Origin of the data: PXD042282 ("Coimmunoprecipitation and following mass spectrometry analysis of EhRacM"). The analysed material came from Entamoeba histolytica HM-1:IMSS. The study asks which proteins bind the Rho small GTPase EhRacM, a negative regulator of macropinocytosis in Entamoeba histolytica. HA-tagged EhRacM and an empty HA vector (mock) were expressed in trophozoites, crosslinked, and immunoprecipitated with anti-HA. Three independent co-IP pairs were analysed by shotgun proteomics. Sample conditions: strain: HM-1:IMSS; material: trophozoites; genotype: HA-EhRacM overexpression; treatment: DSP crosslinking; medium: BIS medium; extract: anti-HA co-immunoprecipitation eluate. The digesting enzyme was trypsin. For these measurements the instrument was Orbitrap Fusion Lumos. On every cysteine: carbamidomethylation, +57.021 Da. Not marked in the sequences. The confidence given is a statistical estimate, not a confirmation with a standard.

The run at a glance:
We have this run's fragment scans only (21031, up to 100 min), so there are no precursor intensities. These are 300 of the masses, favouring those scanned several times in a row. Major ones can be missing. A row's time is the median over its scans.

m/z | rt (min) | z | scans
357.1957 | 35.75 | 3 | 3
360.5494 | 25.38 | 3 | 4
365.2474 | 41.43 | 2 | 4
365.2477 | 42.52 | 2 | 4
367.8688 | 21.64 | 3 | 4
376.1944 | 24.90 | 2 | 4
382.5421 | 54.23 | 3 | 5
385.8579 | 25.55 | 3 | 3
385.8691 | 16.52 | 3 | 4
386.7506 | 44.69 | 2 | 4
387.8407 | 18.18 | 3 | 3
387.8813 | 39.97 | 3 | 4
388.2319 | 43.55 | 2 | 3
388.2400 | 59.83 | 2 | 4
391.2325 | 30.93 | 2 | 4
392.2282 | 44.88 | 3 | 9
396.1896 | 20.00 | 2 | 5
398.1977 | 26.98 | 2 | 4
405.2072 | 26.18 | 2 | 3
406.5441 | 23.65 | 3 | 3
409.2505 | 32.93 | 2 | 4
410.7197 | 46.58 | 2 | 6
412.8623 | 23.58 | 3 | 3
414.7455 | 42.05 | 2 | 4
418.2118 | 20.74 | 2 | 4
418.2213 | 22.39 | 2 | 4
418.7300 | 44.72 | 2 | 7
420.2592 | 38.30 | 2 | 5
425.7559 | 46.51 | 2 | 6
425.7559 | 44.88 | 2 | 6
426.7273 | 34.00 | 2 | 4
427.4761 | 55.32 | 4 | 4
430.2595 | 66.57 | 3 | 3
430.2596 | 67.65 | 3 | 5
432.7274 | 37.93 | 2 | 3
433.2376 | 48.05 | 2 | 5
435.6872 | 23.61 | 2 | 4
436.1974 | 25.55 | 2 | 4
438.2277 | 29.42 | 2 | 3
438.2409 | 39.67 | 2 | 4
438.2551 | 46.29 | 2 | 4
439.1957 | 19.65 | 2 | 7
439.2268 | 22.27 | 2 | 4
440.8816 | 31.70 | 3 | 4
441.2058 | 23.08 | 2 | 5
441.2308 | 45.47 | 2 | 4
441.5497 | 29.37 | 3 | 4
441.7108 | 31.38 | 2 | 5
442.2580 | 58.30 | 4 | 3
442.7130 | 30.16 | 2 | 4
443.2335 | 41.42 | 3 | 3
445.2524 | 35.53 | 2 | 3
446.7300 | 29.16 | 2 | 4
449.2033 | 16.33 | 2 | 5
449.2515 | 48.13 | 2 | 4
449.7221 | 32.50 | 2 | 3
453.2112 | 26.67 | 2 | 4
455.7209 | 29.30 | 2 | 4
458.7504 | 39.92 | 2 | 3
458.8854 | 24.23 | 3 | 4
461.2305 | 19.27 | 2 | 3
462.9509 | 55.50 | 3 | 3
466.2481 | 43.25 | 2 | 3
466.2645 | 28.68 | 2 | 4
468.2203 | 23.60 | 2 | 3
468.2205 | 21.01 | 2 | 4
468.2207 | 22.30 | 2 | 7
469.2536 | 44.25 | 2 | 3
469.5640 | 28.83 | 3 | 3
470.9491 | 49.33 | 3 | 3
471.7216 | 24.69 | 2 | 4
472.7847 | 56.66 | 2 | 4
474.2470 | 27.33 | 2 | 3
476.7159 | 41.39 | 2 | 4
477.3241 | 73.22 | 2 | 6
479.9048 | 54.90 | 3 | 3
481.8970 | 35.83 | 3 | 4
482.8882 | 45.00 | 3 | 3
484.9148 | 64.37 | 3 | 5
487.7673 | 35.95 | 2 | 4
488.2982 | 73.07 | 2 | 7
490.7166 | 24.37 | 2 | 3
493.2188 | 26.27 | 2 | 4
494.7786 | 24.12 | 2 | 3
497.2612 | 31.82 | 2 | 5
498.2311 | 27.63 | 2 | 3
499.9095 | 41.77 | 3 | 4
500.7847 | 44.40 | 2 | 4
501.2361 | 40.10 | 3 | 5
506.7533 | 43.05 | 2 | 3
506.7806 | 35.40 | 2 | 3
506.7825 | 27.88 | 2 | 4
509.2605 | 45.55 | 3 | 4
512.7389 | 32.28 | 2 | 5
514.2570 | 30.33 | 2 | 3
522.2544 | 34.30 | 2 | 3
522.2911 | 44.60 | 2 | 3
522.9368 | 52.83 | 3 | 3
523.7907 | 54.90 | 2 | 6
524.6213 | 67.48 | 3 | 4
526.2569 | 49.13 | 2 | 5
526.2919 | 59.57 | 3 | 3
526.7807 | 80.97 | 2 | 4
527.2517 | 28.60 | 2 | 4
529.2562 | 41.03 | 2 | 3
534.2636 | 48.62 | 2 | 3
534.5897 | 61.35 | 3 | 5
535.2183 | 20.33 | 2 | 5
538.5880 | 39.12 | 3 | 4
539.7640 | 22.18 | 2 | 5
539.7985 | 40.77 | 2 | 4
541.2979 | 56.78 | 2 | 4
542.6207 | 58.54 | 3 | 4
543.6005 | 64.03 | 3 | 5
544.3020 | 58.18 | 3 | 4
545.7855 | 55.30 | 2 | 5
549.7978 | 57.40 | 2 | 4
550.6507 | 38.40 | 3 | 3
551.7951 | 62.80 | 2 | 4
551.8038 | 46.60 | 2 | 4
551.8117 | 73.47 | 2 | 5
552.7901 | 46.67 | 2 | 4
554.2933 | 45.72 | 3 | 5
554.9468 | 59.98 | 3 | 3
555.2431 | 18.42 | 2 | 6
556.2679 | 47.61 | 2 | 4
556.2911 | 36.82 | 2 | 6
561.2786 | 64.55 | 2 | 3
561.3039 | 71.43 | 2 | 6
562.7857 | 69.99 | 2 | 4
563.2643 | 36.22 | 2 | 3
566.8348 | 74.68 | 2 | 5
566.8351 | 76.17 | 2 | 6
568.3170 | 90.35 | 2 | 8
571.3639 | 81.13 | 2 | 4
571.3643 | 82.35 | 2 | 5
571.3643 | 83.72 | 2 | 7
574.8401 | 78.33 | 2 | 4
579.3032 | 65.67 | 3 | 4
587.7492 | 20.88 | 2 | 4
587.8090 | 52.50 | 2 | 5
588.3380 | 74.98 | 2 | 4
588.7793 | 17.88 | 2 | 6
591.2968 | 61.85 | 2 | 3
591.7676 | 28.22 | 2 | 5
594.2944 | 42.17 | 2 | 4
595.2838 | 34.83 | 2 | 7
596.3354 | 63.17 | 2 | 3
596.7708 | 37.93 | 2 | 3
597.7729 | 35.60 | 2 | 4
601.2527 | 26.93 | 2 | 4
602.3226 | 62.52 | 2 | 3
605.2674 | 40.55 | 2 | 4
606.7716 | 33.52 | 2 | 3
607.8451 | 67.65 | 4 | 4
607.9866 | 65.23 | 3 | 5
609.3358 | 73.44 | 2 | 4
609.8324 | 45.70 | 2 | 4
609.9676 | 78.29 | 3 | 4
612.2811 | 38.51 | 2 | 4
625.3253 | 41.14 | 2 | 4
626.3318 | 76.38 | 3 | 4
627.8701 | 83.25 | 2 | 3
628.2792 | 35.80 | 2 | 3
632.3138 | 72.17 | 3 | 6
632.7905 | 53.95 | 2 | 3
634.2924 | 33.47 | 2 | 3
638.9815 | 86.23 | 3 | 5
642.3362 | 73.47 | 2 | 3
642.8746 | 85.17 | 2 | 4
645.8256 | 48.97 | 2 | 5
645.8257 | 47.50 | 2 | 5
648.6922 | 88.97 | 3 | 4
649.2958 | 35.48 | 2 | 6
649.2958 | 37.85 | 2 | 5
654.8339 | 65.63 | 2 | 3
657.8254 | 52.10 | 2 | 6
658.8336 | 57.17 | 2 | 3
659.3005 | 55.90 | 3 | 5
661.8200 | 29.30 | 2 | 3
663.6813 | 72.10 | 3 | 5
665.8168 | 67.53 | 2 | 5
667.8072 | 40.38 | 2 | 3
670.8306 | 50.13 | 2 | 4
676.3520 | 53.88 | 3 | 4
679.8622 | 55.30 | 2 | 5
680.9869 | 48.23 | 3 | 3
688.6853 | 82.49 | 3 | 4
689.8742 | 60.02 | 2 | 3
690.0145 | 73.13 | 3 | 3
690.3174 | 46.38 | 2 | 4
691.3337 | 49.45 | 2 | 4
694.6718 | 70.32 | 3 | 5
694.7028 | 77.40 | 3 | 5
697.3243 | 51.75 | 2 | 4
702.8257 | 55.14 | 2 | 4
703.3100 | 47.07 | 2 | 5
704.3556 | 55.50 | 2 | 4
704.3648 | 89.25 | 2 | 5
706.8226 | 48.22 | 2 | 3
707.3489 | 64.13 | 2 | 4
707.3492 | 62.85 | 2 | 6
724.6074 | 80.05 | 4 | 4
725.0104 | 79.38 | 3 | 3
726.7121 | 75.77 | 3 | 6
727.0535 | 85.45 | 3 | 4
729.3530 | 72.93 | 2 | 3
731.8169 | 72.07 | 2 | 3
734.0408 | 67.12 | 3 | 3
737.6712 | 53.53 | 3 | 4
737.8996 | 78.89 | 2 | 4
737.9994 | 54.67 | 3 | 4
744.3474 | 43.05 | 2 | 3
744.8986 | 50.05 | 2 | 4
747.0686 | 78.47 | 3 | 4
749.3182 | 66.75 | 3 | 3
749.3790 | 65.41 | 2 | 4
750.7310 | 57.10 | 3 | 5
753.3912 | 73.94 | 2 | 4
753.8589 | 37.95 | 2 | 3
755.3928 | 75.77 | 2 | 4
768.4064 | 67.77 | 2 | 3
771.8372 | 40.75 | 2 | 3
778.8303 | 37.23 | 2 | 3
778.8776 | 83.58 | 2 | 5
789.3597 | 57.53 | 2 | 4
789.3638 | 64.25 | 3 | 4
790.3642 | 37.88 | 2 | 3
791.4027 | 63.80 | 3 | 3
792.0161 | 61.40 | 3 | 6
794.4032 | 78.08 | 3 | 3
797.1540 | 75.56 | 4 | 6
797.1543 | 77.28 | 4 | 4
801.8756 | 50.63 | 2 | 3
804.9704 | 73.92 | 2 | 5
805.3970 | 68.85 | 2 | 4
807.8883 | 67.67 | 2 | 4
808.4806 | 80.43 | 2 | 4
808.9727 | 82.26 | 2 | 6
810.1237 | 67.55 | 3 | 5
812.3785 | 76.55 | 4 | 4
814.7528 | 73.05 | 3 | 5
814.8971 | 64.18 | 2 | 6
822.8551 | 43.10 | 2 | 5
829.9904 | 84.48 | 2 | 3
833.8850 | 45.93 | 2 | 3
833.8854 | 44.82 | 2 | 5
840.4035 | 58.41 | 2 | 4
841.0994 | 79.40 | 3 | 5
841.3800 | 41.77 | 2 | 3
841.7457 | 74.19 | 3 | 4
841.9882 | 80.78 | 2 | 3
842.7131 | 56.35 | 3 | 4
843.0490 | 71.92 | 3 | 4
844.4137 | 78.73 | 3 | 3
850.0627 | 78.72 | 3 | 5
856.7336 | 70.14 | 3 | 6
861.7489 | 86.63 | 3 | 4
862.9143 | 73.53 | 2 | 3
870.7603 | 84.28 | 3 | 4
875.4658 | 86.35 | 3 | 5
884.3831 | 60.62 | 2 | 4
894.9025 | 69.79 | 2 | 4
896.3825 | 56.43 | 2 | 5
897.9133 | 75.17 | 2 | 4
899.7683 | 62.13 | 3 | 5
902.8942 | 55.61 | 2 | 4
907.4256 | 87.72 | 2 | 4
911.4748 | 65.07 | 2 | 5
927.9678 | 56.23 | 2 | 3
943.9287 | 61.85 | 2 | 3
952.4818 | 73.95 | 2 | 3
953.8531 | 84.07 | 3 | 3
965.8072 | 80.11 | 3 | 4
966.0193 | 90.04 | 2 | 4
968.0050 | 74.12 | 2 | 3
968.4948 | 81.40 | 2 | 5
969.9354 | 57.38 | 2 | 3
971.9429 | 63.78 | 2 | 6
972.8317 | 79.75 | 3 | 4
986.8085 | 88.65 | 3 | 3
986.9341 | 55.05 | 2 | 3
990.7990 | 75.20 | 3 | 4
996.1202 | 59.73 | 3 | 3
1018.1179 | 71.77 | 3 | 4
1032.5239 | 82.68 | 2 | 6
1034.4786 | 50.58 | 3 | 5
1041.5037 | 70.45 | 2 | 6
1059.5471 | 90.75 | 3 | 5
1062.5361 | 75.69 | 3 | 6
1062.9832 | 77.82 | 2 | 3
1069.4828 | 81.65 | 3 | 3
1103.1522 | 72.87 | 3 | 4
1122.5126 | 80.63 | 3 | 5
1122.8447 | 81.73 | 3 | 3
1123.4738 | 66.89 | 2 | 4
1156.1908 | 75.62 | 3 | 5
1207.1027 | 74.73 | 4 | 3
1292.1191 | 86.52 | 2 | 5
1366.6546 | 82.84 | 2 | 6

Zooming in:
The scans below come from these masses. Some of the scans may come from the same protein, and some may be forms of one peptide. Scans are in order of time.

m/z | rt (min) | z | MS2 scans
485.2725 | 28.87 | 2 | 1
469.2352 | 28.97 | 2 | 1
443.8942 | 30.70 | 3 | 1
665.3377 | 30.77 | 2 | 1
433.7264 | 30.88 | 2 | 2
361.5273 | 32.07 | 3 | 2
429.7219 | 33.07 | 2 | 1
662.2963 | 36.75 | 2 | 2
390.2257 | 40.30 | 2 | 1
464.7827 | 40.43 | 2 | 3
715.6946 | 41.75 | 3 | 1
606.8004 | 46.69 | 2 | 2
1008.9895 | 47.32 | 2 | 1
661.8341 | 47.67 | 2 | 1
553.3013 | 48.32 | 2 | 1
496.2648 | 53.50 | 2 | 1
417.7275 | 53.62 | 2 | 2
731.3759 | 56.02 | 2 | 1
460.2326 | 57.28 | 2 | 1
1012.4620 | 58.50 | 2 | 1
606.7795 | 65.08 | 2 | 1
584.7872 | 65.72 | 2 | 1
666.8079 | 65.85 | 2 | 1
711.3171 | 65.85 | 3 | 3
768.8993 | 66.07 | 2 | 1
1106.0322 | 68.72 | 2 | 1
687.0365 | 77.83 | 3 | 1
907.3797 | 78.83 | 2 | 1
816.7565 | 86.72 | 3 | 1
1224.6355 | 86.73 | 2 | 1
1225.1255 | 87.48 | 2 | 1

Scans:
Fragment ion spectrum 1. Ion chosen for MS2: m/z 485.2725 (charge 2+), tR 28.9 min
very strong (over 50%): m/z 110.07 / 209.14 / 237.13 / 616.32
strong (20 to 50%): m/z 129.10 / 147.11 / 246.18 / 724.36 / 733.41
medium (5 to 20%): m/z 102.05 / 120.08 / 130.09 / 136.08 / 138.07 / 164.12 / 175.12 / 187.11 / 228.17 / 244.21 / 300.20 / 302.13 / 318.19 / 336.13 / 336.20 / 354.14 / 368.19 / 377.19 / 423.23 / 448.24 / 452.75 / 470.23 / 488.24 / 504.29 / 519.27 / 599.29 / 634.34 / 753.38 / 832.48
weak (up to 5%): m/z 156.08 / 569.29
Matched peaks: y1 +K (147.11); y2 +V (246.18); y4 +SD (448.24); y6 +SV (634.34); y7 +V (733.41); y8 +V (832.48); b2 +HV (237.13); b3 +V (336.20); b4 +S (423.23); b7 +VSD (724.36); y1-H2O (129.10); y1-NH3 (130.09); y2-H2O (228.17); b3-H2O (318.19); b5-H2O (504.29); a2 (209.14); internal VS (187.11); internal VSD (302.13); imm. H (110.07)
Leading candidate: HVVSVSDVK
Match probability: 99%
Protein: Ras-related protein Rab-7b (EHI_169280, A0A8U0WP57)

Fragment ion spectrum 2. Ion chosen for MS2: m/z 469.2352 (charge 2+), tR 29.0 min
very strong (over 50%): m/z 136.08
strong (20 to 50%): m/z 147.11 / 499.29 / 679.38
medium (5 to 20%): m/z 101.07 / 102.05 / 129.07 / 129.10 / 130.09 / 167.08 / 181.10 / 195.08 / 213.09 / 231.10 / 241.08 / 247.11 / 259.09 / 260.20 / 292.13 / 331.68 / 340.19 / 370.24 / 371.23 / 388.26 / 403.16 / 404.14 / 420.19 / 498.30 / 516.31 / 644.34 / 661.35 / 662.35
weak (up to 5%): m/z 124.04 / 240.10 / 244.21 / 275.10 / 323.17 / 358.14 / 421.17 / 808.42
Matched peaks: y1 +K (147.11); y2 +L (260.20); y3 +Q (388.26); y4 +Q (516.31); y5 +Y (679.38); y5(2+) (340.19); y6 +E (808.42); b2 +EE (259.09); y1-H2O (129.10); y1-NH3 (130.09); y3-H2O (370.24); y3-NH3 (371.23); y4-H2O (498.30); y4-NH3 (499.29); y5-NH3 (662.35); y5-NH3(2+) (331.68); b2-H2O (241.08); b3-H2O (404.14); a1 (102.05); a2 (231.10); internal YQ (292.13); internal EYQ-H2O (403.16); internal YQQ (420.19); internal EYQ (421.17); imm. Q (101.07); imm. Y (136.08)
Leading candidate: EEYQQLK
Match probability: 99%
Protein: Ribosomal protein L10, putative (EHI_044810, C4LTA0)

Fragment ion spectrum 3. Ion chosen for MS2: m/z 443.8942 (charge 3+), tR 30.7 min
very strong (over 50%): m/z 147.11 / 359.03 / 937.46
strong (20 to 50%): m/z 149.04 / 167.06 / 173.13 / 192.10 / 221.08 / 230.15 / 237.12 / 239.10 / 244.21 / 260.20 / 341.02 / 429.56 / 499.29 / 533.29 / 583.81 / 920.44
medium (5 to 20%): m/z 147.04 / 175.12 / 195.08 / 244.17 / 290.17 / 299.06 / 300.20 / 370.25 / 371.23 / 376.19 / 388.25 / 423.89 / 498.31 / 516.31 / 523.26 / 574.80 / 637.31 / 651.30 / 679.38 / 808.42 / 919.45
Compared with scan 2, this peptide measures about 392.20 Da heavier. The peaks in common include that scan's y1, y2, y3, y4, y5 and y6. Shifted by that mass: scan 2's b2 to 651.30 (b5 here).
Matched peaks: y1 +K (147.11); y2 +L (260.20); y3 +Q (388.25); y4 +Q (516.31); y5 +Y (679.38); y6 +E (808.42); y7 +E (937.46); y8(2+) +K (533.29); y9(2+) +T (583.81); b5 (651.30); y3-H2O (370.25); y3-NH3 (371.23); y4-H2O (498.31); y4-NH3 (499.29); y7-H2O (919.45); y7-NH3 (920.44); y9-H2O(2+) (574.80); a2 (237.12); internal TK (230.15)
Leading candidate: YTKEEYQQLK
Match probability: 99%
Protein: Ribosomal protein L10, putative (EHI_044810, C4LTA0)

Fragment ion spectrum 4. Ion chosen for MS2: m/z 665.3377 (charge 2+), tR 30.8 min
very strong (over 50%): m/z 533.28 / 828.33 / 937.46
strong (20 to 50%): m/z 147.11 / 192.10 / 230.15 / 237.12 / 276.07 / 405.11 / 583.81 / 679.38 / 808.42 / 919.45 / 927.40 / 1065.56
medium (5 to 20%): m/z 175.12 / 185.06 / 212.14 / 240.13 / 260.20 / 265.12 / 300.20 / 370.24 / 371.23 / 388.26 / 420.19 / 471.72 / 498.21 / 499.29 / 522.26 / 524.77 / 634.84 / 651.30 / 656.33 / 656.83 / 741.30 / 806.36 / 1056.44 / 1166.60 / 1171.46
The same neutral mass as scan 3, in a different charge state and at about the same time. Recurring here: that scan's y1, y2, y3, y5, y6, y7, y8(2+) and y9(2+).
Matched peaks: y1 +K (147.11); y2 +L (260.20); y3 +Q (388.26); y5 +YQ (679.38); y6 +E (808.42); y7 +E (937.46); y8 +K (1065.56); y8(2+) (533.28); y9 +T (1166.60); y9(2+) (583.81); b2 +YT (265.12); b4 +KE (522.26); b5 +E (651.30); b7(2+) +YQ (471.72); y3-H2O (370.24); y3-NH3 (371.23); y4-NH3 (499.29); y7-H2O (919.45); y8-NH3(2+) (524.77); a2 (237.12); precursor-H2O(2+) (656.33); internal TK-H2O (212.14); internal TK (230.15); internal YQQ (420.19); precursor-H2O(2+)+i (656.83)
Leading candidate: YTKEEYQQLK
Match probability: 99%
Protein: Ribosomal protein L10, putative (EHI_044810, C4LTA0)
Another precursor seems to contribute: CDEVSNEYCR (2+), giving y1 (175.12); b2 (276.07); b3 (405.11); y3 (498.21); y5 (741.30); y6 (828.33); y7 (927.40); y8 (1056.44); y9 (1171.46)

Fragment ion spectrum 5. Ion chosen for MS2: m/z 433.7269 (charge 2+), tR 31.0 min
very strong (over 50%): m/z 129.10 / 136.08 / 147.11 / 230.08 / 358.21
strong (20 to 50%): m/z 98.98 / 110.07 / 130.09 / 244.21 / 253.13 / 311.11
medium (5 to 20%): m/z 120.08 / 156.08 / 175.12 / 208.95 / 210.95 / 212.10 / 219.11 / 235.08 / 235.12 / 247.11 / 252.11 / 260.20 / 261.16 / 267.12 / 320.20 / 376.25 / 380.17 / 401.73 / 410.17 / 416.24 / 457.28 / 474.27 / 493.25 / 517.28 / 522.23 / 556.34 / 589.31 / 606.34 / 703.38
Matched peaks: y1 +K (147.11); y2 +N (261.16); y3 +P (358.21); y4 +V (457.28); y5 +V (556.34); y6 +M(ox) (703.38); b2 +YM(ox) (311.11); b3 +V (410.17); y1-H2O (129.10); y1-NH3 (130.09); b2-CH4SO (247.11); precursor-CH4SO(2+) (401.73); internal PN (212.10); imm. Y (136.08)
Leading candidate: YM(ox)VVPNK
Match probability: 99%
Protein: GH15-like domain-containing protein (EHI_044370, C4M784)

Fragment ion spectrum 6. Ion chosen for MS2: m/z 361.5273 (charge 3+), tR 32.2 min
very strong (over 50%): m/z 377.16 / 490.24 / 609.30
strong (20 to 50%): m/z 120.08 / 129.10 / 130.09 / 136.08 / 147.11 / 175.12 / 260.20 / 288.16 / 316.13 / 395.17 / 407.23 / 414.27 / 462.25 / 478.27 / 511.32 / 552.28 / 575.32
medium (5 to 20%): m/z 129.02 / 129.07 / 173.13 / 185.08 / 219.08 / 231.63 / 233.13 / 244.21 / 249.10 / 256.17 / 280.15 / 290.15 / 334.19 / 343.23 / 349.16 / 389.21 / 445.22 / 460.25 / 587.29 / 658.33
Matched peaks: y1 +K (147.11); y2 +I (260.20); y3 +M(ox) (407.23); y4 +A (478.27); y5 +P (575.32); y5(2+) (288.16); b3 +EQH (395.17); y1-H2O (129.10); y1-NH3 (130.09); y3-CH4SO (343.23); y4-CH4SO (414.27); y5-CH4SO (511.32); y5-CH4SO(2+) (256.17); b3-H2O (377.16); b4-H2O (490.24); b5-H2O (587.29); b6-H2O (658.33); internal AM(ox) (219.08); internal PAM(ox) (316.13)
Leading candidate: EQHLPAM(ox)IK
Match probability: 99%
Protein: Ribosomal protein L10, putative (EHI_044810, C4LTA0)

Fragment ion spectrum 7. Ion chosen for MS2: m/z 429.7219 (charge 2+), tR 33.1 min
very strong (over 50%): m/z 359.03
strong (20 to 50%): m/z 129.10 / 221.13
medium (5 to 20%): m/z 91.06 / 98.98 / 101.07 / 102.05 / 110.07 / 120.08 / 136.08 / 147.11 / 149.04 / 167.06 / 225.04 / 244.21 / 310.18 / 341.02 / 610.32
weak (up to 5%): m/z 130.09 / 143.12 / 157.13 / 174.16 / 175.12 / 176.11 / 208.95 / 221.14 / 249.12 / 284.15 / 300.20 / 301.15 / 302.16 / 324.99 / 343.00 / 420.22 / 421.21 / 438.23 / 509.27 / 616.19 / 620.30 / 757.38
Matched peaks: y1 +K (147.11); y2 +Y (310.18); y3 +Q (438.23); y4 +A (509.27); y5 +T (610.32); y6 +F (757.38); b2 +TF (249.12); b4 +TA (421.21); y1-H2O (129.10); y1-NH3 (130.09); y3-H2O (420.22); a2 (221.13); internal TAQ (301.15); imm. Q (101.07); imm. F (120.08); imm. Y (136.08)
Leading candidate: TFTAQYK
Match probability: 99%
Protein: Ras-related protein Rab-7b (EHI_169280, A0A8U0WP57)

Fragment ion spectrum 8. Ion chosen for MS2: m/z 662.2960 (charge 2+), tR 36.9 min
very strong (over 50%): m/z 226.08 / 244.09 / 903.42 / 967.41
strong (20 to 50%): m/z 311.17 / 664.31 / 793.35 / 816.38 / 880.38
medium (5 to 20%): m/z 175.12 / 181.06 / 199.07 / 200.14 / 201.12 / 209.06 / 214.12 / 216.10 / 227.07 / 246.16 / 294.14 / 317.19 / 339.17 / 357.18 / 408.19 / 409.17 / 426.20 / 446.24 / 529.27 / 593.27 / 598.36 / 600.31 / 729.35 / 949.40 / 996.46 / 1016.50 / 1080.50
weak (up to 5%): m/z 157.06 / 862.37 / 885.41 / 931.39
Matched peaks: y1 +R (175.12); y2 +A (246.16); y3 +A (317.19); y4 +E (446.24); y5 +M(ox) (593.27); y6 +A (664.31); y7 +E (793.35); y8 +S (880.38); y9 +S (967.41); y10 +I (1080.50); b2 +EN (244.09); b3 +I (357.18); y5-CH4SO (529.27); y6-CH4SO (600.31); y7-CH4SO (729.35); y8-CH4SO (816.38); y8-H2O (862.37); y9-CH4SO (903.42); y9-H2O (949.40); y10-CH4SO (1016.50); b2-H2O (226.08); b2-NH3 (227.07); b3-H2O (339.17); b4-H2O (426.20); a2 (216.10); internal IS (201.12)
Leading candidate: ENISSEAM(ox)EAAR
Match probability: 99%
Protein: Ribosomal protein L10, putative (EHI_044810, C4LTA0)

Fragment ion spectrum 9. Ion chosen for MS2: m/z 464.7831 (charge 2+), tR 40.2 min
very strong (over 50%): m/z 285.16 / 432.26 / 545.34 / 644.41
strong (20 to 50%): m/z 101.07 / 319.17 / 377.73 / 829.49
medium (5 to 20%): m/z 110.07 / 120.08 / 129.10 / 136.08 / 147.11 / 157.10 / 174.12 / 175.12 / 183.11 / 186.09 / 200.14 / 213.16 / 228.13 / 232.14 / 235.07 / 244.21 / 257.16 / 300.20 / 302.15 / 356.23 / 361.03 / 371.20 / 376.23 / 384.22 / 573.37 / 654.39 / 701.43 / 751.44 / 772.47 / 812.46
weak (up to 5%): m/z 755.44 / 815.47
Matched peaks: y1 +R (175.12); y2 +G (232.14); y3 +S (319.17); y4 +I (432.26); y5 +L (545.34); y6 +V (644.41); y7 +Q (772.47); y8 +G (829.49); b2 +VG (157.10); b3 +Q (285.16); b4 +V (384.22); y3-NH3 (302.15); y7-NH3 (755.44); y7-H2O(2+) (377.73); y8-NH3 (812.46); a2 (129.10); a3 (257.16); a4 (356.23); internal GQ (186.09); internal QV-CO (200.14); internal VL (213.16); internal QV (228.13); imm. Q (101.07)
Leading candidate: VGQVLISGR
Match probability: 99%
Protein: Ribosomal protein L10, putative (EHI_044810, C4LTA0)

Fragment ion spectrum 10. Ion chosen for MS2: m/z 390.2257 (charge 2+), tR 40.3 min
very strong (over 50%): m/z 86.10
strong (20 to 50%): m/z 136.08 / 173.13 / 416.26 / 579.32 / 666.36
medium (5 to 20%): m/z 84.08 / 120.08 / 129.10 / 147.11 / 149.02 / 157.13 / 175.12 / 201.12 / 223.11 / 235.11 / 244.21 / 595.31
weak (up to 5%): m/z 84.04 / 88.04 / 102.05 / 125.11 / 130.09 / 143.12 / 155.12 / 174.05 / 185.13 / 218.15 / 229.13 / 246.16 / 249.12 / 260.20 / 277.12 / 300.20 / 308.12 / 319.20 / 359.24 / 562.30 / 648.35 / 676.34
Matched peaks: y1 +R (175.12); y2 +A (246.16); y3 +I (359.24); y4 +G (416.26); y5 +Y (579.32); y6 +S (666.36); b2 +LS (201.12); y2-NH3 (229.13); y5-NH3 (562.30); y6-H2O (648.35); a2 (173.13); internal IA-CO (157.13); internal IA (185.13); internal SYG (308.12); imm. L/I (86.10); imm. Y (136.08)
Leading candidate: LSYGIAR
Match probability: 99%
Protein: GH15-like domain-containing protein (EHI_044370, C4M784)

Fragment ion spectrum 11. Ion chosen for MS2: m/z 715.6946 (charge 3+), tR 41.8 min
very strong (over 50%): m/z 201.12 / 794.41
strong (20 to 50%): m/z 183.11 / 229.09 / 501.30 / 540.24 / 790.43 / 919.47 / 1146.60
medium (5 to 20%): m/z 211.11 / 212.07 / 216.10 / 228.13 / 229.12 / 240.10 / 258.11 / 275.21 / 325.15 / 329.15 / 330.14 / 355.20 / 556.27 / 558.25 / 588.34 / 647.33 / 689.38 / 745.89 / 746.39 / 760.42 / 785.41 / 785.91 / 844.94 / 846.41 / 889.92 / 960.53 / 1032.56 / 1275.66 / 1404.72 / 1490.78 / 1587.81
Matched peaks: y2 +KK (275.21); y4 +PE (501.30); y5 +S (588.34); y6 +T (689.38); y7 +T (790.43); y8 +E (919.47); y9 +I (1032.56); y10 +N (1146.60); y14 (1490.78); y14(2+) (745.89); y15 +P (1587.81); y15(2+) (794.41); y16(2+) +T (844.94); b2 +EV (229.12); b5 +NNT (558.25); y15-H2O(2+) (785.41); y15-NH3(2+) (785.91); b2-H2O (211.11); b3-H2O (325.15); b5-H2O (540.24); a2 (201.12); internal NT (216.10); internal IN (228.13); internal NN (229.09); internal PSGS (329.15); internal NNT (330.14); internal PEK (355.20); internal PSGSIN (556.27); y14(2+)+i (746.39)
Leading candidate: EVNNTPSGSINIETTSPEKK
Match probability: 99%
Protein: Ras-related protein Rab-7b (EHI_169280, A0A8U0WP57)

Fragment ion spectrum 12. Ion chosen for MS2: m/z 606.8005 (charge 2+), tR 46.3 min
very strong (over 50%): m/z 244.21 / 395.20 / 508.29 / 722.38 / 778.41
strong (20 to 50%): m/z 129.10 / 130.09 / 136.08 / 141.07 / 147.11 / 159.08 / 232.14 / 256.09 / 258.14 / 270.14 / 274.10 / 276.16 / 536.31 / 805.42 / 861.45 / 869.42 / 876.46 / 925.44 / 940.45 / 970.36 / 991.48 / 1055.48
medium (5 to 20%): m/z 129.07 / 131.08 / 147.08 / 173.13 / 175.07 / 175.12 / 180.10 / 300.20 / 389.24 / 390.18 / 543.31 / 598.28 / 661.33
Matched peaks: y1 +K (147.11); y2 +E (276.16); y3 +I (389.24); y4 +F (536.31); y6 +NQ (778.41); y7 +M(ox) (925.44); b2 +SS (175.07); y1-H2O (129.10); y1-NH3 (130.09); y2-H2O (258.14); y7-CH4SO (861.45); b3-H2O (270.14); a2 (147.08); internal NQF (390.18)
Leading candidate: SSLM(ox)NQFIEK
Match probability: 99%
Protein: Ras-related protein Rab-7b (EHI_169280, A0A8U0WP57)
Another precursor seems to contribute: GTDAM(ox)DVLYGR (2+), giving b2 (159.08); y1 (175.12); y2 (232.14); b3 (274.10); y3 (395.20); y4 (508.29); y6 (722.38); y7 (869.42); y8 (940.45); y9 (1055.48)

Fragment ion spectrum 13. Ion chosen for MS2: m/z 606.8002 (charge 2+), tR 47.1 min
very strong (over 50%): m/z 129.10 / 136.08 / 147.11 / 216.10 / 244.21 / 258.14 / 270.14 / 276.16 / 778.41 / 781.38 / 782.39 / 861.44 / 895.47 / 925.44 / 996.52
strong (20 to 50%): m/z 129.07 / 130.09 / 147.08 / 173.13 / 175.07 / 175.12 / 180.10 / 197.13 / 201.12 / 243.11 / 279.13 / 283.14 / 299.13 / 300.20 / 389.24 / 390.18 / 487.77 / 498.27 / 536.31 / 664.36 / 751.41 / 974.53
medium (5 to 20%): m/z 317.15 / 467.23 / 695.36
The same precursor as scan 12. Shared peaks include scan 12's b2, y1, y2, y3, y4, y6 and y7.
Matched peaks: y1 +K (147.11); y2 +E (276.16); y3 +I (389.24); y4 +F (536.31); y5 +Q (664.36); y6 +N (778.41); y7 +M(ox) (925.44); b2 +SS (175.07); y1-H2O (129.10); y1-NH3 (130.09); y2-H2O (258.14); y7-CH4SO (861.44); y8-CH4SO (974.53); b3-H2O (270.14); a2 (147.08); internal NQF (390.18)
Leading candidate: SSLM(ox)NQFIEK
Match probability: 99%
Protein: Ras-related protein Rab-7b (EHI_169280, A0A8U0WP57)

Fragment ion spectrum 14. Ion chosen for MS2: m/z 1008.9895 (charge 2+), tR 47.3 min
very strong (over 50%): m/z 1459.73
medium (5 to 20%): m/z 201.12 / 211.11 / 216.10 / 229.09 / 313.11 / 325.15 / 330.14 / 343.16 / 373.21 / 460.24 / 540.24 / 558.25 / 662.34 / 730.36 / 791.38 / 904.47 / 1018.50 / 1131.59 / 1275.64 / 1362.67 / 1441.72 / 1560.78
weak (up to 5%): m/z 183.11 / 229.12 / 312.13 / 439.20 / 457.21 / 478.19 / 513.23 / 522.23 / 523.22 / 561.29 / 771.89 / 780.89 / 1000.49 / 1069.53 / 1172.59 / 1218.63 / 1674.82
Compared with scan 11, this peptide measures about 128.10 Da lighter. The peaks in common include scan 11's b2 and b5. Shifted by that mass: that scan's y4 to 373.21 (y3 here), y5 to 460.24 (y4 here), y6 to 561.29 (y5 here), y7 to 662.34 (y6 here), y8 to 791.38 (y7 here).
Matched peaks: y3 +PEK (373.21); y4 +S (460.24); y5 +T (561.29); y6 +T (662.34); y7 +E (791.38); y8 +I (904.47); y9 +N (1018.50); y10 +I (1131.59); y11 +S (1218.63); y12 +G (1275.64); y13 +S (1362.67); y14 +P (1459.73); y14(2+) (730.36); y15 +T (1560.78); y15(2+) (780.89); y16 +N (1674.82); b2 +EV (229.12); b3 +N (343.16); b4 +N (457.21); b5 +T (558.25); y14-H2O (1441.72); y15-H2O(2+) (771.89); b2-H2O (211.11); b3-H2O (325.15); b4-H2O (439.20); b5-H2O (540.24); a2 (201.12); precursor-NH3(2+) (1000.49); internal NT (216.10); internal NN (229.09); internal NNT-H2O (312.13); internal NNT (330.14)
Leading candidate: EVNNTPSGSINIETTSPEK
Match probability: 99%
Protein: Ras-related protein Rab-7b (EHI_169280, A0A8U0WP57)

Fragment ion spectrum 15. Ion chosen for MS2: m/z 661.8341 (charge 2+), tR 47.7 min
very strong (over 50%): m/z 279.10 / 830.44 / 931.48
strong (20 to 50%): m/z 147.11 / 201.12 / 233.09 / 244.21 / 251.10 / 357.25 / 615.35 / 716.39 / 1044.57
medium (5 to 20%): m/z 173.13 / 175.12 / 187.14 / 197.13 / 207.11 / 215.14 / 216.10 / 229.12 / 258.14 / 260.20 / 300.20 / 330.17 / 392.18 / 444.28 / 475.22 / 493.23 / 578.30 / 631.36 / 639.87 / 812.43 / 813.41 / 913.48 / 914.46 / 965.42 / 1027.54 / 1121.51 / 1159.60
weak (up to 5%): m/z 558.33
Matched peaks: y1 +K (147.11); y2 +L (260.20); y3 +P (357.25); y4 +S (444.28); y5 +N (558.33); y6 +G (615.35); y7 +T (716.39); y8 +N (830.44); y9 +T (931.48); y10 +I (1044.57); y11 +D (1159.60); b2 +YD (279.10); b3 +I (392.18); b4 +T (493.23); y8-H2O (812.43); y8-NH3 (813.41); y9-H2O (913.48); y9-NH3 (914.46); y10-NH3 (1027.54); b4-H2O (475.22); a2 (251.10); internal IT-CO (187.14); internal IT-H2O (197.13); internal DI-CO (201.12); internal IT (215.14); internal TN (216.10); internal DI (229.12); internal DIT (330.17)
Leading candidate: YDITNTGNSPLK
Match probability: 99%
Protein: GH15-like domain-containing protein (EHI_044370, C4M784)

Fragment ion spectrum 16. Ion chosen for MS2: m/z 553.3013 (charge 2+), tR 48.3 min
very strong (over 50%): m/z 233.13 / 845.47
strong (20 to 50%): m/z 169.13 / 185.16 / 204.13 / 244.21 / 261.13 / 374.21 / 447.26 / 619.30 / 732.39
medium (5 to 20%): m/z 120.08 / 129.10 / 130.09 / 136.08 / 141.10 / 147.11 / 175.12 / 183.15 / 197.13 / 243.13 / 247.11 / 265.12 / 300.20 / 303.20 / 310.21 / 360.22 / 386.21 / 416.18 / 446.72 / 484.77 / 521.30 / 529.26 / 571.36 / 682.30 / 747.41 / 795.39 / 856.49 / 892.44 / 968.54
Matched peaks: y1 +K (147.11); y2 +G (204.13); y3 +V (303.20); y4 +G (360.22); y5 +S (447.26); y7 +GD (619.30); y8 +I (732.39); y9 +L (845.47); b2 +M(ox)I (261.13); b3 +L (374.21); y1-H2O (129.10); y1-NH3 (130.09); b2-CH4SO (197.13); b3-CH4SO (310.21); a2 (233.13); precursor-CH4SO(2+) (521.30)
Leading candidate: M(ox)ILIGDSGVGK
Match probability: 99%
Protein: Ras-related protein Rab-7b (EHI_169280, A0A8U0WP57)

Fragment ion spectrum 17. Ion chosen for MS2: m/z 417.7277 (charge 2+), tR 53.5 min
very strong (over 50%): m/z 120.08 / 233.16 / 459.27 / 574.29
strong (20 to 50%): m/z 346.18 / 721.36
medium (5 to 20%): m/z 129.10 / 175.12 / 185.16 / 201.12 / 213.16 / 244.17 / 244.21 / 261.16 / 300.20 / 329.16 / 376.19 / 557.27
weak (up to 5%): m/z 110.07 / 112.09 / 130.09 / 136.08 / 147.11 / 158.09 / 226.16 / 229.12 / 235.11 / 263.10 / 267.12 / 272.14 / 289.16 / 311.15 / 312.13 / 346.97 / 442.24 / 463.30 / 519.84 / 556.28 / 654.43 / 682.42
Matched peaks: y1 +R (175.12); y2 +N (289.16); y3 +G (346.18); y4 +I (459.27); y5 +D (574.29); y6 +F (721.36); b2 +LF (261.16); b3 +D (376.19); y1-NH3 (158.09); y2-NH3 (272.14); y3-NH3 (329.16); y4-NH3 (442.24); y5-H2O (556.28); y5-NH3 (557.27); a2 (233.16); internal DI-CO (201.12); internal DI (229.12); internal FD-CO (235.11); internal FD (263.10); imm. R-NH3 (112.09); imm. F (120.08)
Leading candidate: LFDIGNR
Match probability: 99%
Protein: Ribosomal protein L10, putative (EHI_044810, C4LTA0)

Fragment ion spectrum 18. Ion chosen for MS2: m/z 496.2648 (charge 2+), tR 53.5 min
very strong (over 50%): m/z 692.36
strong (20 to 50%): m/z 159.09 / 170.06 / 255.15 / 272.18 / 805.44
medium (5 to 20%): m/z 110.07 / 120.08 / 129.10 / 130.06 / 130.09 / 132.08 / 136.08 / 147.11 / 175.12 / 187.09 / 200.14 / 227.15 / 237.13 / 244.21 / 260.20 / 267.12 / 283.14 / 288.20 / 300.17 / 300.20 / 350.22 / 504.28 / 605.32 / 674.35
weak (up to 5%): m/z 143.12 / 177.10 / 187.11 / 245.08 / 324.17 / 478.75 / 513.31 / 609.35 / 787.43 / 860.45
Matched peaks: y1 +R (175.12); y2 +L (288.20); y4 +SE (504.28); y5 +T (605.32); y6 +S (692.36); y7 +L (805.44); b2 +WL (300.17); y6-H2O (674.35); y7-H2O (787.43); a2 (272.18); imm. W (159.09)
Leading candidate: WLSTSELR
Match probability: 99%
Protein: GH15-like domain-containing protein (EHI_044370, C4M784)

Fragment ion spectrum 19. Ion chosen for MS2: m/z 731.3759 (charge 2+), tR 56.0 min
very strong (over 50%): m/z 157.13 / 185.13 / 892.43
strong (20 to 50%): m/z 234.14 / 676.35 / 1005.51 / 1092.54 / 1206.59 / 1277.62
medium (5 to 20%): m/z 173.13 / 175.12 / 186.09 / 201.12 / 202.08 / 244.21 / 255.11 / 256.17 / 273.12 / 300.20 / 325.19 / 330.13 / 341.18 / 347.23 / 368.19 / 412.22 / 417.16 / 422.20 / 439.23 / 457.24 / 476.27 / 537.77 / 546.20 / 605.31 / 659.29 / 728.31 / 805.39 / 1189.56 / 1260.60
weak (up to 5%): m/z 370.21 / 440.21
Matched peaks: y2 +SK (234.14); y3 +I (347.23); y4 +E (476.27); y5 +E (605.31); y6 +A (676.35); y7 +E (805.39); y8 +S (892.43); y9 +I (1005.51); y10 +S (1092.54); y11 +N (1206.59); y12 +A (1277.62); b2 +AL (185.13); b3 +A (256.17); b4 +N (370.21); b5 +S (457.24); y10-H2O(2+) (537.77); y11-NH3 (1189.56); y12-NH3 (1260.60); b5-H2O (439.23); b5-NH3 (440.21); a2 (157.13); internal SI-CO (173.13); internal AN (186.09); internal SI (201.12); internal NS (202.08); internal ANS-H2O (255.11); internal ANS (273.12); internal EAE (330.13); internal SEAE (417.16)
Leading candidate: ALANSISEAEEISK
Match probability: 99%
Protein: GH15-like domain-containing protein (EHI_044370, C4M784)

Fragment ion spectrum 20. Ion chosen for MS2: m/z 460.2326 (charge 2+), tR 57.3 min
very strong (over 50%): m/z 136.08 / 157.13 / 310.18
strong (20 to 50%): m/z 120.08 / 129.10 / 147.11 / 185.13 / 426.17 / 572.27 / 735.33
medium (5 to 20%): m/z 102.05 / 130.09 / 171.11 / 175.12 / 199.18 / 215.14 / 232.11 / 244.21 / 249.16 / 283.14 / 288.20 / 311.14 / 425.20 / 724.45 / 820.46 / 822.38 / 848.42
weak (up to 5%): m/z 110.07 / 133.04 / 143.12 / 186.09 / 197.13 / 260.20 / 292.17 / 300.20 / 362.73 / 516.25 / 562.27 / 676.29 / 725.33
Matched peaks: y1 +K (147.11); y2 +Y (310.18); y3 +D (425.20); y4 +F (572.27); y5 +Y (735.33); y6 +L (848.42); b2 +AL (185.13); y1-H2O (129.10); y1-NH3 (130.09); y2-H2O (292.17); a2 (157.13); internal YF-CO (283.14); internal YF (311.14); internal YFD (426.17); imm. F (120.08); imm. Y (136.08)
Leading candidate: ALYFDYK
Match probability: 99%
Protein: GH15-like domain-containing protein (EHI_044370, C4M784)

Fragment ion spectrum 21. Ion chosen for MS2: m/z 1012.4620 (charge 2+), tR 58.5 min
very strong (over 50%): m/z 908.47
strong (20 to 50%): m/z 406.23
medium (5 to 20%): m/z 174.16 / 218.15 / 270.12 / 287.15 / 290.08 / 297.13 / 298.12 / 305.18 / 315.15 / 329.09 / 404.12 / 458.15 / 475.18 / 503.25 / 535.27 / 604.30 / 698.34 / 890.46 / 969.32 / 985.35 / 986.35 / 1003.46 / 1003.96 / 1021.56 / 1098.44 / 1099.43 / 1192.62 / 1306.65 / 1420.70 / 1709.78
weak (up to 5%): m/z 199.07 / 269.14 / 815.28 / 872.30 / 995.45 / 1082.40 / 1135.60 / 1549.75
Matched peaks: y2 +AK (218.15); y3 +S (305.18); y4 +T (406.23); y5 +E (535.27); y6 +Y (698.34); y8 +PL (908.47); y9 +I (1021.56); y10 +N (1135.60); y11 +G (1192.62); y12 +N (1306.65); y13 +N (1420.70); y14 +E (1549.75); y15 +C (1709.78); b2 +QW (315.15); b3 +C (475.18); y8-H2O (890.46); b2-H2O (297.13); b2-NH3 (298.12); b3-NH3 (458.15); b6-NH3 (815.28); b7-NH3 (872.30); b8-H2O (985.35); b9-H2O (1098.44); b9-NH3 (1099.43); a2 (287.15); precursor-H2O(2+) (1003.46); precursor-NH3(2+) (1003.96); internal CE (290.08); internal CEN (404.12); internal PLYE (503.25); internal PLYET (604.30); b8-H2O+i (986.35)
Leading candidate: QWCENNGNIPLYETSAK
Match probability: 99%
Protein: Ras-related protein Rab-7b (EHI_169280, A0A8U0WP57)

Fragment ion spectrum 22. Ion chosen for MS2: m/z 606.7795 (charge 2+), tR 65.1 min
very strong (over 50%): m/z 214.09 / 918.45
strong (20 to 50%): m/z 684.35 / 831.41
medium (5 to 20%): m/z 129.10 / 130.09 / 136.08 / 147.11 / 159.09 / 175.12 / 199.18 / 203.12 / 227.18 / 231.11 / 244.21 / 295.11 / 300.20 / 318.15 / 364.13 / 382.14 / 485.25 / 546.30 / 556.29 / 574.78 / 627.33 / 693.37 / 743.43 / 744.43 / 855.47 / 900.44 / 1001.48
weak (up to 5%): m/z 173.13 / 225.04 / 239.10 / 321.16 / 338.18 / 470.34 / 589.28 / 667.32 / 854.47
Matched peaks: y1 +R (175.12); y2 +Y (338.18); y3 +F (485.25); y4 +A (556.29); y5 +A (627.33); y6 +G (684.35); y7 +F (831.41); y8 +S (918.45); b2 +FM(ox) (295.11); b3 +S (382.14); y2-NH3 (321.16); y6-NH3 (667.32); y8-H2O (900.44); y9-CH4SO (1001.48); b2-CH4SO (231.11); b3-CH4SO (318.15); b3-H2O (364.13); precursor-CH4SO(2+) (574.78); imm. Y (136.08)
Leading candidate: FM(ox)SFGAAFYR
Match probability: 99%
Protein: Ras-related protein Rab-7b (EHI_169280, A0A8U0WP57)

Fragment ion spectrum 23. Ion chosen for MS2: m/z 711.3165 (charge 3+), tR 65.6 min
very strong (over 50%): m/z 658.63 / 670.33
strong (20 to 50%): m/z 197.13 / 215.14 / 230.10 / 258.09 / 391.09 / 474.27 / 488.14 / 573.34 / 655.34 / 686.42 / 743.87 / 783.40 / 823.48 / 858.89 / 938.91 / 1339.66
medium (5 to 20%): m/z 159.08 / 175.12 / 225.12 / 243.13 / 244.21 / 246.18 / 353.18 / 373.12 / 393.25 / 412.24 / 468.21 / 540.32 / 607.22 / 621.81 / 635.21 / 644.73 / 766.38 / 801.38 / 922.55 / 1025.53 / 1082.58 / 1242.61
Matched peaks: y1 +R (175.12); y4 +GLE (474.27); y5 +V (573.34); y6 +I (686.42); y7 +H (823.48); y7(2+) (412.24); y8 +V (922.55); y9 +C (1082.58); y10 +C (1242.61); y10(2+) (621.81); y11 +P (1339.66); y11(2+) (670.33); y12(2+) +F (743.87); y13(2+) +D (801.38); y14(2+) +D (858.89); y15(2+) +C (938.91); y16(3+) +P (658.63); b2 +SA (159.08); internal LE-CO (215.14); internal LE-H2O (225.12); internal PC-CO (230.10); internal LE (243.13); internal PC (258.09); internal PCD (373.12); internal CDD (391.09); internal PCDD (488.14); internal PCDDF (635.21)
Leading candidate: SAPCDDFPCCVHIVGLER
Match probability: 99%
Protein: Ribosomal protein L10, putative (EHI_044810, C4LTA0)

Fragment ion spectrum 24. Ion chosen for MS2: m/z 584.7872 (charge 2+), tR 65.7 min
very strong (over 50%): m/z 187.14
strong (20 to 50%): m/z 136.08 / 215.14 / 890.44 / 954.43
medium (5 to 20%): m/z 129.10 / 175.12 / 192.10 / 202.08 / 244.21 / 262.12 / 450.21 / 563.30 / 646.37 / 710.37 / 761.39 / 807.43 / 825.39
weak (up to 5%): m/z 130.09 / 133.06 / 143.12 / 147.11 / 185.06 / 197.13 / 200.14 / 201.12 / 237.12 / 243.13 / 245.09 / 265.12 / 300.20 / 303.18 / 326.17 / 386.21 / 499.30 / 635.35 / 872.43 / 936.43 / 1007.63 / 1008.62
Matched peaks: y1 +R (175.12); y2 +Q (303.18); y3 +M(ox) (450.21); y4 +L (563.30); y5 +F (710.37); y6 +D (825.39); y7 +E (954.43); b2 +TL (215.14); y3-CH4SO (386.21); y4-CH4SO (499.30); y5-CH4SO (646.37); y6-CH4SO (761.39); y7-CH4SO (890.44); y7-H2O (936.43); b2-H2O (197.13); b3-H2O (326.17); a2 (187.14); internal LE (243.13)
Leading candidate: TLEDFLM(ox)QR
Match probability: 99%
Protein: GH15-like domain-containing protein (EHI_044370, C4M784)

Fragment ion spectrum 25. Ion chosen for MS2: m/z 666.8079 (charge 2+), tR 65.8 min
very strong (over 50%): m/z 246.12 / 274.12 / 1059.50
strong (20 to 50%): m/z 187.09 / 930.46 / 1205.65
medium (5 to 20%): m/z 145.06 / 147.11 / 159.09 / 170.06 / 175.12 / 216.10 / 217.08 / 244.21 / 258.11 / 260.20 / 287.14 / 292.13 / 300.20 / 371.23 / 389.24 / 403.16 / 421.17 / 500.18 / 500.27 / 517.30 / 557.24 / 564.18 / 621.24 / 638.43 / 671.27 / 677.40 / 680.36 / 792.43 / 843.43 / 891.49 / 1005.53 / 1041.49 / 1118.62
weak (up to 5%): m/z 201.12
Matched peaks: y1 +K (147.11); y2 +L (260.20); y3 +E (389.24); y4 +Q (517.30); y5 +Y (680.36); y6 +Y (843.43); y7 +S (930.46); y8 +E (1059.50); b2 +SW (274.12); b3 +E (403.16); y3-H2O (371.23); y4-NH3 (500.27); y8-H2O (1041.49); a2 (246.12); internal ES (217.08); internal QE (258.11); internal YQ (292.13); internal YQE (421.17); imm. W (159.09)
Leading candidate: SWESYYQELK
Match probability: 99%
Protein: GH15-like domain-containing protein (EHI_044370, C4M784)

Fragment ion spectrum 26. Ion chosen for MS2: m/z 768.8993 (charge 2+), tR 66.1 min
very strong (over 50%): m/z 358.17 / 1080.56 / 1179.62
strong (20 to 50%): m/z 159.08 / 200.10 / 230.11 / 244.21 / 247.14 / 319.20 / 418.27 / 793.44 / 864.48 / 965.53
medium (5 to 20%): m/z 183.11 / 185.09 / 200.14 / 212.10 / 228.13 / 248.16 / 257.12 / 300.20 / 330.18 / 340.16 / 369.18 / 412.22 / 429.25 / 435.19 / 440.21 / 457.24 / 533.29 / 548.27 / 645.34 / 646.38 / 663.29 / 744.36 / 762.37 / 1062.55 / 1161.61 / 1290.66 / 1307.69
Matched peaks: y2 +TK (248.16); y3 +A (319.20); y4 +V (418.27); y5 +D (533.29); y6 +L (646.38); y7 +F (793.44); y8 +A (864.48); y9 +T (965.53); y10 +D (1080.56); y11 +V (1179.62); y12 +Q (1307.69); b2 +TG (159.08); b3 +A (230.11); b4 +Q (358.17); b5 +V (457.24); b8 +DTA (744.36); y10-H2O (1062.55); y11-H2O (1161.61); y12-NH3 (1290.66); y12-H2O(2+) (645.34); b3-H2O (212.10); b4-H2O (340.16); b5-NH3 (440.21); a4 (330.18); a5 (429.25); internal AQ (200.10); internal QV-CO (200.14); internal QV (228.13); internal GAQ (257.12); internal DTAF (435.19)
Leading candidate: TGAQVDTAFLDVATK
Match probability: 99%
Protein: Ras-related protein Rab-7b (EHI_169280, A0A8U0WP57)

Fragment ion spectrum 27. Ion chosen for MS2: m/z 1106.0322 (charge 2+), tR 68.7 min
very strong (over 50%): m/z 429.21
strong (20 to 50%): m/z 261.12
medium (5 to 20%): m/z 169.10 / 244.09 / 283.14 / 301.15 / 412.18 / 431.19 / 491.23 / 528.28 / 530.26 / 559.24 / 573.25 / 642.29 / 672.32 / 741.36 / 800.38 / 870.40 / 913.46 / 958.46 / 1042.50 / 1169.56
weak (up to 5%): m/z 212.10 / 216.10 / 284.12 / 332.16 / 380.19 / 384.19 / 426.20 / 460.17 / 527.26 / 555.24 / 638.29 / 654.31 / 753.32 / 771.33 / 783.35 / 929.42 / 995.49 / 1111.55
Matched peaks: y2 +NQ (261.12); y3 +A (332.16); y4 +P (429.21); y5 +V (528.28); y9 (958.46); y11 +PN (1169.56); b5 (573.25); b6 +V (672.32); b7 +Q (800.38); b8 +I (913.46); b9 +E (1042.50); y2-NH3 (244.09); y4-NH3 (412.18); b5-H2O (555.24); b6-H2O (654.31); b7-NH3 (783.35); internal PA (169.10); internal PN (212.10); internal SQ (216.10); internal NPA (283.14); internal PNPA (380.19); internal PAFD (431.19); internal DESQ (460.17); internal PNPAF (527.26); internal PAFDV (530.26); internal PNPAFD (642.29)
Leading candidate: IDESQVQIEPNPAFDVPANQ
Match probability: 99%
Protein: Uncharacterized protein (EHI_167090, B1N310)

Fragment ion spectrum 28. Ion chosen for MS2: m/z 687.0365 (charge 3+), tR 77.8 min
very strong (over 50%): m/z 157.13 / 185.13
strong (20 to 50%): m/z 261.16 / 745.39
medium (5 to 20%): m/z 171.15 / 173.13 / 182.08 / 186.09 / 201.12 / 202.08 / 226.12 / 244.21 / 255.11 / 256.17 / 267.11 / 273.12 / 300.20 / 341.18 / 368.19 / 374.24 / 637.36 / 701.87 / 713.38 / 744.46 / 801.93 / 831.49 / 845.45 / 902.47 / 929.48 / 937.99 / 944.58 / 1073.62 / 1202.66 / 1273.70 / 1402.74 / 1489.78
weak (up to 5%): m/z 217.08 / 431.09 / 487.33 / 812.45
Compared with scan 19, the neutral mass is about 597.35 Da heavier. Shared peaks include that scan's b2 and b3. Shifted by that mass: scan 19's y2 to 831.49 (y7 here), y3 to 944.58 (y8 here), y4 to 1073.62 (y9 here), y5 to 1202.66 (y10 here), y6 to 1273.70 (y11 here).
Matched peaks: y2 +NK (261.16); y3 +I (374.24); y4 +I (487.33); y6 +KE (744.46); y7 +S (831.49); y8 +I (944.58); y9 +E (1073.62); y10 +E (1202.66); y11 +A (1273.70); y11(2+) (637.36); y12 +E (1402.74); y12(2+) (701.87); y13 +S (1489.78); y13(2+) (745.39); y14(2+) +I (801.93); y15(2+) +S (845.45); y16(2+) +N (902.47); y17(2+) +A (937.99); b2 +AL (185.13); b3 +A (256.17); y17-NH3(2+) (929.48); a2 (157.13); internal SI-CO (173.13); internal AN (186.09); internal SI (201.12); internal NS (202.08); internal SE (217.08); internal ANS-H2O (255.11); internal ANS (273.12)
Leading candidate: ALANSISEAEEISKEIINK
Match probability: 99%
Protein: GH15-like domain-containing protein (EHI_044370, C4M784)

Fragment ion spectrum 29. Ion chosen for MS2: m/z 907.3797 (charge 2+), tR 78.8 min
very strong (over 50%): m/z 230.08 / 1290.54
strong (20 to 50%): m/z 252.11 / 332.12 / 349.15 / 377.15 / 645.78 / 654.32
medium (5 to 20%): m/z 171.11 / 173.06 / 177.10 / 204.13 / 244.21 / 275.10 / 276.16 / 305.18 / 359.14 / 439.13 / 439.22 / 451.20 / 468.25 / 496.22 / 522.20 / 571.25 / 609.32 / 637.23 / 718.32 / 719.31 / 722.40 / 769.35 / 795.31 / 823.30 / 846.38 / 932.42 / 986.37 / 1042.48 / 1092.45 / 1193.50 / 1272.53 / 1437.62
Matched peaks: y2 +GK (204.13); y3 +T (305.18); y4 +Y (468.25); y5 +W (654.32); y6 +D (769.35); y7 +Y (932.42); y8 +C (1092.45); y9 +T (1193.50); y10 +P (1290.54); y10(2+) (645.78); y11 +F (1437.62); y11(2+) (719.31); b2 +DG (173.06); b3 +G (230.08); b4 +F (377.15); y10-H2O (1272.53); b4-H2O (359.14); a4 (349.15); internal CYD (439.13); internal WYT (451.20); internal PTCY (522.20); internal PTCYD (637.23); internal PTCYDW (823.30)
Leading candidate: DGGFFPTCYDWYTGK
Match probability: 99%
Protein: GH15-like domain-containing protein (EHI_044370, C4M784)

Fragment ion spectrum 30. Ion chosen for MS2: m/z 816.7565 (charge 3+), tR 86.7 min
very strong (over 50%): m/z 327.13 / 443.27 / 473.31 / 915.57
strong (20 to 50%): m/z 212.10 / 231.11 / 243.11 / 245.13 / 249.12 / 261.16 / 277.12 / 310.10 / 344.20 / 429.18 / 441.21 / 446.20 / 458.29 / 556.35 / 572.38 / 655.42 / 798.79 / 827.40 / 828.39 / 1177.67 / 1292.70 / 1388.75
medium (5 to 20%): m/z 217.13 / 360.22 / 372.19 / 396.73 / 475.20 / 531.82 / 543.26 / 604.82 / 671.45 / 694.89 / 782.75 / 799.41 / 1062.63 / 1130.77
Matched peaks: y2 +NK (261.16); y3 +V (360.22); y4 +L (473.31); y5 +V (572.38); y6 +V (671.45); y8 +PF (915.57); y8(2+) (458.29); y9 +F (1062.63); y9(2+) (531.82); y10 +D (1177.67); y12 +PN (1388.75); y12(2+) (694.89); b2 +EF (277.12); b3-H2O (372.19); b5-H2O (543.26); b8-H2O (827.40); b8-NH3 (828.39); a2 (249.12); internal NP (212.10); internal FP-CO (217.13); internal NGA (243.11); internal FP (245.13); internal PND (327.13); internal PFV (344.20); internal PFVV (443.27); internal PFVVL (556.35); internal PFVVLV (655.42)
Leading candidate: EFLNGANVTNPNDFPFVVLVNK
Match probability: 90%
Protein: Ras-related protein Rab-7b (EHI_169280, A0A8U0WP57)

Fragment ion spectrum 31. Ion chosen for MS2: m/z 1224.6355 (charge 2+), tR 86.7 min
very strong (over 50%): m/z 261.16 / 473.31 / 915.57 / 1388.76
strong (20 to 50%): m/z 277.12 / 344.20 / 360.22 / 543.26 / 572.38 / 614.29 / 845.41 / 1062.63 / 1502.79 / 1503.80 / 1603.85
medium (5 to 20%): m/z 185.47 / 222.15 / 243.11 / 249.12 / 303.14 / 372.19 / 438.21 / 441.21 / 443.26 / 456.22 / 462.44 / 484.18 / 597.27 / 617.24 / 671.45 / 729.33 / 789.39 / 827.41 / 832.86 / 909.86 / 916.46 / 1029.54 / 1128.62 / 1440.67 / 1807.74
The same neutral mass as scan 30, in a different charge state and at about the same time. Recurring here: that scan's y2, y3, y4, y5, y6, y8, y9 and y12.
Matched peaks: y2 +NK (261.16); y3 +V (360.22); y4 +L (473.31); y5 +V (572.38); y6 +V (671.45); y8 +PF (915.57); y9 +F (1062.63); y12 +PND (1388.76); y13 +N (1502.79); y14 +T (1603.85); b2 +EF (277.12); b8 (845.41); b3-H2O (372.19); b5-H2O (543.26); b6-H2O (614.29); b8-H2O (827.41); a2 (249.12); internal NGA (243.11); internal PFV (344.20); internal PFVV (443.26); y13+i (1503.80)
Leading candidate: EFLNGANVTNPNDFPFVVLVNK
Match probability: 99%
Protein: Ras-related protein Rab-7b (EHI_169280, A0A8U0WP57)

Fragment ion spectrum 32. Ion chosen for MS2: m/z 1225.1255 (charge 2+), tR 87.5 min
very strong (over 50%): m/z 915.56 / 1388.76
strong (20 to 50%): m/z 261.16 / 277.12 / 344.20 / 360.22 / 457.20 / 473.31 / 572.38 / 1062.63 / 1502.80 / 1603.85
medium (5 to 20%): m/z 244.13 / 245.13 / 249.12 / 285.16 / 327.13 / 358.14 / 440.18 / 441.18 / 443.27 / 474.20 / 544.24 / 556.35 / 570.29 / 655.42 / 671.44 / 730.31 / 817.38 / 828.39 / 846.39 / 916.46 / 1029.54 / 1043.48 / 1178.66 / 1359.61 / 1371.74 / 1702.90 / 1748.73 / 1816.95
Against scan 31, this peptide measures about 0.98 Da heavier. Shared peaks include scan 31's y4, y5, y6, y8, y9, y12, y13 and y14. Moved by the same mass: that scan's b8 to 846.39.
Matched peaks: y2 +NK (261.16); y3 +V (360.22); y4 +L (473.31); y5 +V (572.38); y6 +V (671.44); y8 +PF (915.56); y9 +F (1062.63); y12 +PND (1388.76); y13 +N (1502.80); y14 +T (1603.85); y15 +V (1702.90); y16 +N (1816.95); b2 +EF (277.12); b8 (846.39); y2-NH3 (244.13); y12-NH3 (1371.74); b5-H2O (544.24); b7-NH3 (730.31); b8-H2O (828.39); b10-H2O (1043.48); a2 (249.12); internal FP (245.13); internal ANV (285.16); internal PND (327.13); internal PFV (344.20); internal N(deam)GAN (358.14); internal NPND (441.18); internal PFVV (443.27); internal PNDF (474.20); internal PFVVL (556.35); internal PFVVLV (655.42)
Leading candidate: EFLN(deam)GANVTNPNDFPFVVLVNK
Match probability: 95%
Protein: Ras-related protein Rab-7b (EHI_169280, A0A8U0WP57)

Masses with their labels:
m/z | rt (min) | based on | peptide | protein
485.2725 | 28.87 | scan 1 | HVVSVSDVK | Ras-related protein Rab-7b (A0A8U0WP57)
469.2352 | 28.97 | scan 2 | EEYQQLK | Ribosomal protein L10, putative (C4LTA0)
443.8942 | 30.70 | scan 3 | YTKEEYQQLK | Ribosomal protein L10, putative (C4LTA0)
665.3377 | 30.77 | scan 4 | YTKEEYQQLK | Ribosomal protein L10, putative (C4LTA0)
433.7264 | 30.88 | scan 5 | YM(ox)VVPNK | GH15-like domain-containing protein (C4M784)
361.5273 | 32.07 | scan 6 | EQHLPAM(ox)IK | Ribosomal protein L10, putative (C4LTA0)
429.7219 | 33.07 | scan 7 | TFTAQYK | Ras-related protein Rab-7b (A0A8U0WP57)
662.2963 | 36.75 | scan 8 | ENISSEAM(ox)EAAR | Ribosomal protein L10, putative (C4LTA0)
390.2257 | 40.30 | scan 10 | LSYGIAR | GH15-like domain-containing protein (C4M784)
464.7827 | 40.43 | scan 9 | VGQVLISGR | Ribosomal protein L10, putative (C4LTA0)
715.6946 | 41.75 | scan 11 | EVNNTPSGSINIETTSPEKK | Ras-related protein Rab-7b (A0A8U0WP57)
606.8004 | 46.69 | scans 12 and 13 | SSLM(ox)NQFIEK | Ras-related protein Rab-7b (A0A8U0WP57)
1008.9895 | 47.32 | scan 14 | EVNNTPSGSINIETTSPEK | Ras-related protein Rab-7b (A0A8U0WP57)
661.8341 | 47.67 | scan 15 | YDITNTGNSPLK | GH15-like domain-containing protein (C4M784)
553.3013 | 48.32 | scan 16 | M(ox)ILIGDSGVGK | Ras-related protein Rab-7b (A0A8U0WP57)
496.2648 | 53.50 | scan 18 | WLSTSELR | GH15-like domain-containing protein (C4M784)
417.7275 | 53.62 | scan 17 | LFDIGNR | Ribosomal protein L10, putative (C4LTA0)
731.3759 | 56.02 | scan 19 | ALANSISEAEEISK | GH15-like domain-containing protein (C4M784)
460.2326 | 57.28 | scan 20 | ALYFDYK | GH15-like domain-containing protein (C4M784)
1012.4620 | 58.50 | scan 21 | QWCENNGNIPLYETSAK | Ras-related protein Rab-7b (A0A8U0WP57)
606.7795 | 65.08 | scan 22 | FM(ox)SFGAAFYR | Ras-related protein Rab-7b (A0A8U0WP57)
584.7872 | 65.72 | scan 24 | TLEDFLM(ox)QR | GH15-like domain-containing protein (C4M784)
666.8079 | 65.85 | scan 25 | SWESYYQELK | GH15-like domain-containing protein (C4M784)
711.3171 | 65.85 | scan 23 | SAPCDDFPCCVHIVGLER | Ribosomal protein L10, putative (C4LTA0)
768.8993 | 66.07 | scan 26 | TGAQVDTAFLDVATK | Ras-related protein Rab-7b (A0A8U0WP57)
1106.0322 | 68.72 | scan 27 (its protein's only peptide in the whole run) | IDESQVQIEPNPAFDVPANQ | Uncharacterized protein (B1N310) (rests on one peptide)
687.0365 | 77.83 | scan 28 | ALANSISEAEEISKEIINK | GH15-like domain-containing protein (C4M784)
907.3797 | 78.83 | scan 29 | DGGFFPTCYDWYTGK | GH15-like domain-containing protein (C4M784)
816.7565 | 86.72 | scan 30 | EFLNGANVTNPNDFPFVVLVNK | Ras-related protein Rab-7b (A0A8U0WP57)
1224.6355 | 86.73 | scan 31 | EFLNGANVTNPNDFPFVVLVNK | Ras-related protein Rab-7b (A0A8U0WP57)
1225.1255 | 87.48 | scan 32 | EFLN(deam)GANVTNPNDFPFVVLVNK | Ras-related protein Rab-7b (A0A8U0WP57)

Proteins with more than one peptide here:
- Scans 1, 7, 11, 12, 13, 14, 16, 21, 22, 26, 30, 31 and 32: 10 peptides of Ras-related protein Rab-7b (EHI_169280, A0A8U0WP57). These scans cover residues 13-40, 72-81, 107-128, 136-176 and 183-202 of its 207 residues.
- Scans 2, 3, 4, 6, 8, 9, 17 and 23: 7 peptides of Ribosomal protein L10, putative (EHI_044810, C4LTA0). These scans cover residues 33-69, 131-139, 142-150 and 176-185 of its 210 residues.
- Scans 5, 10, 15, 18, 19, 20, 24, 25, 28 and 29: 10 peptides of GH15-like domain-containing protein (EHI_044370, C4M784). These scans cover residues 117-123, 130-141, 167-173, 248-276, 357-379, 422-430 and 562-568 of its 681 residues.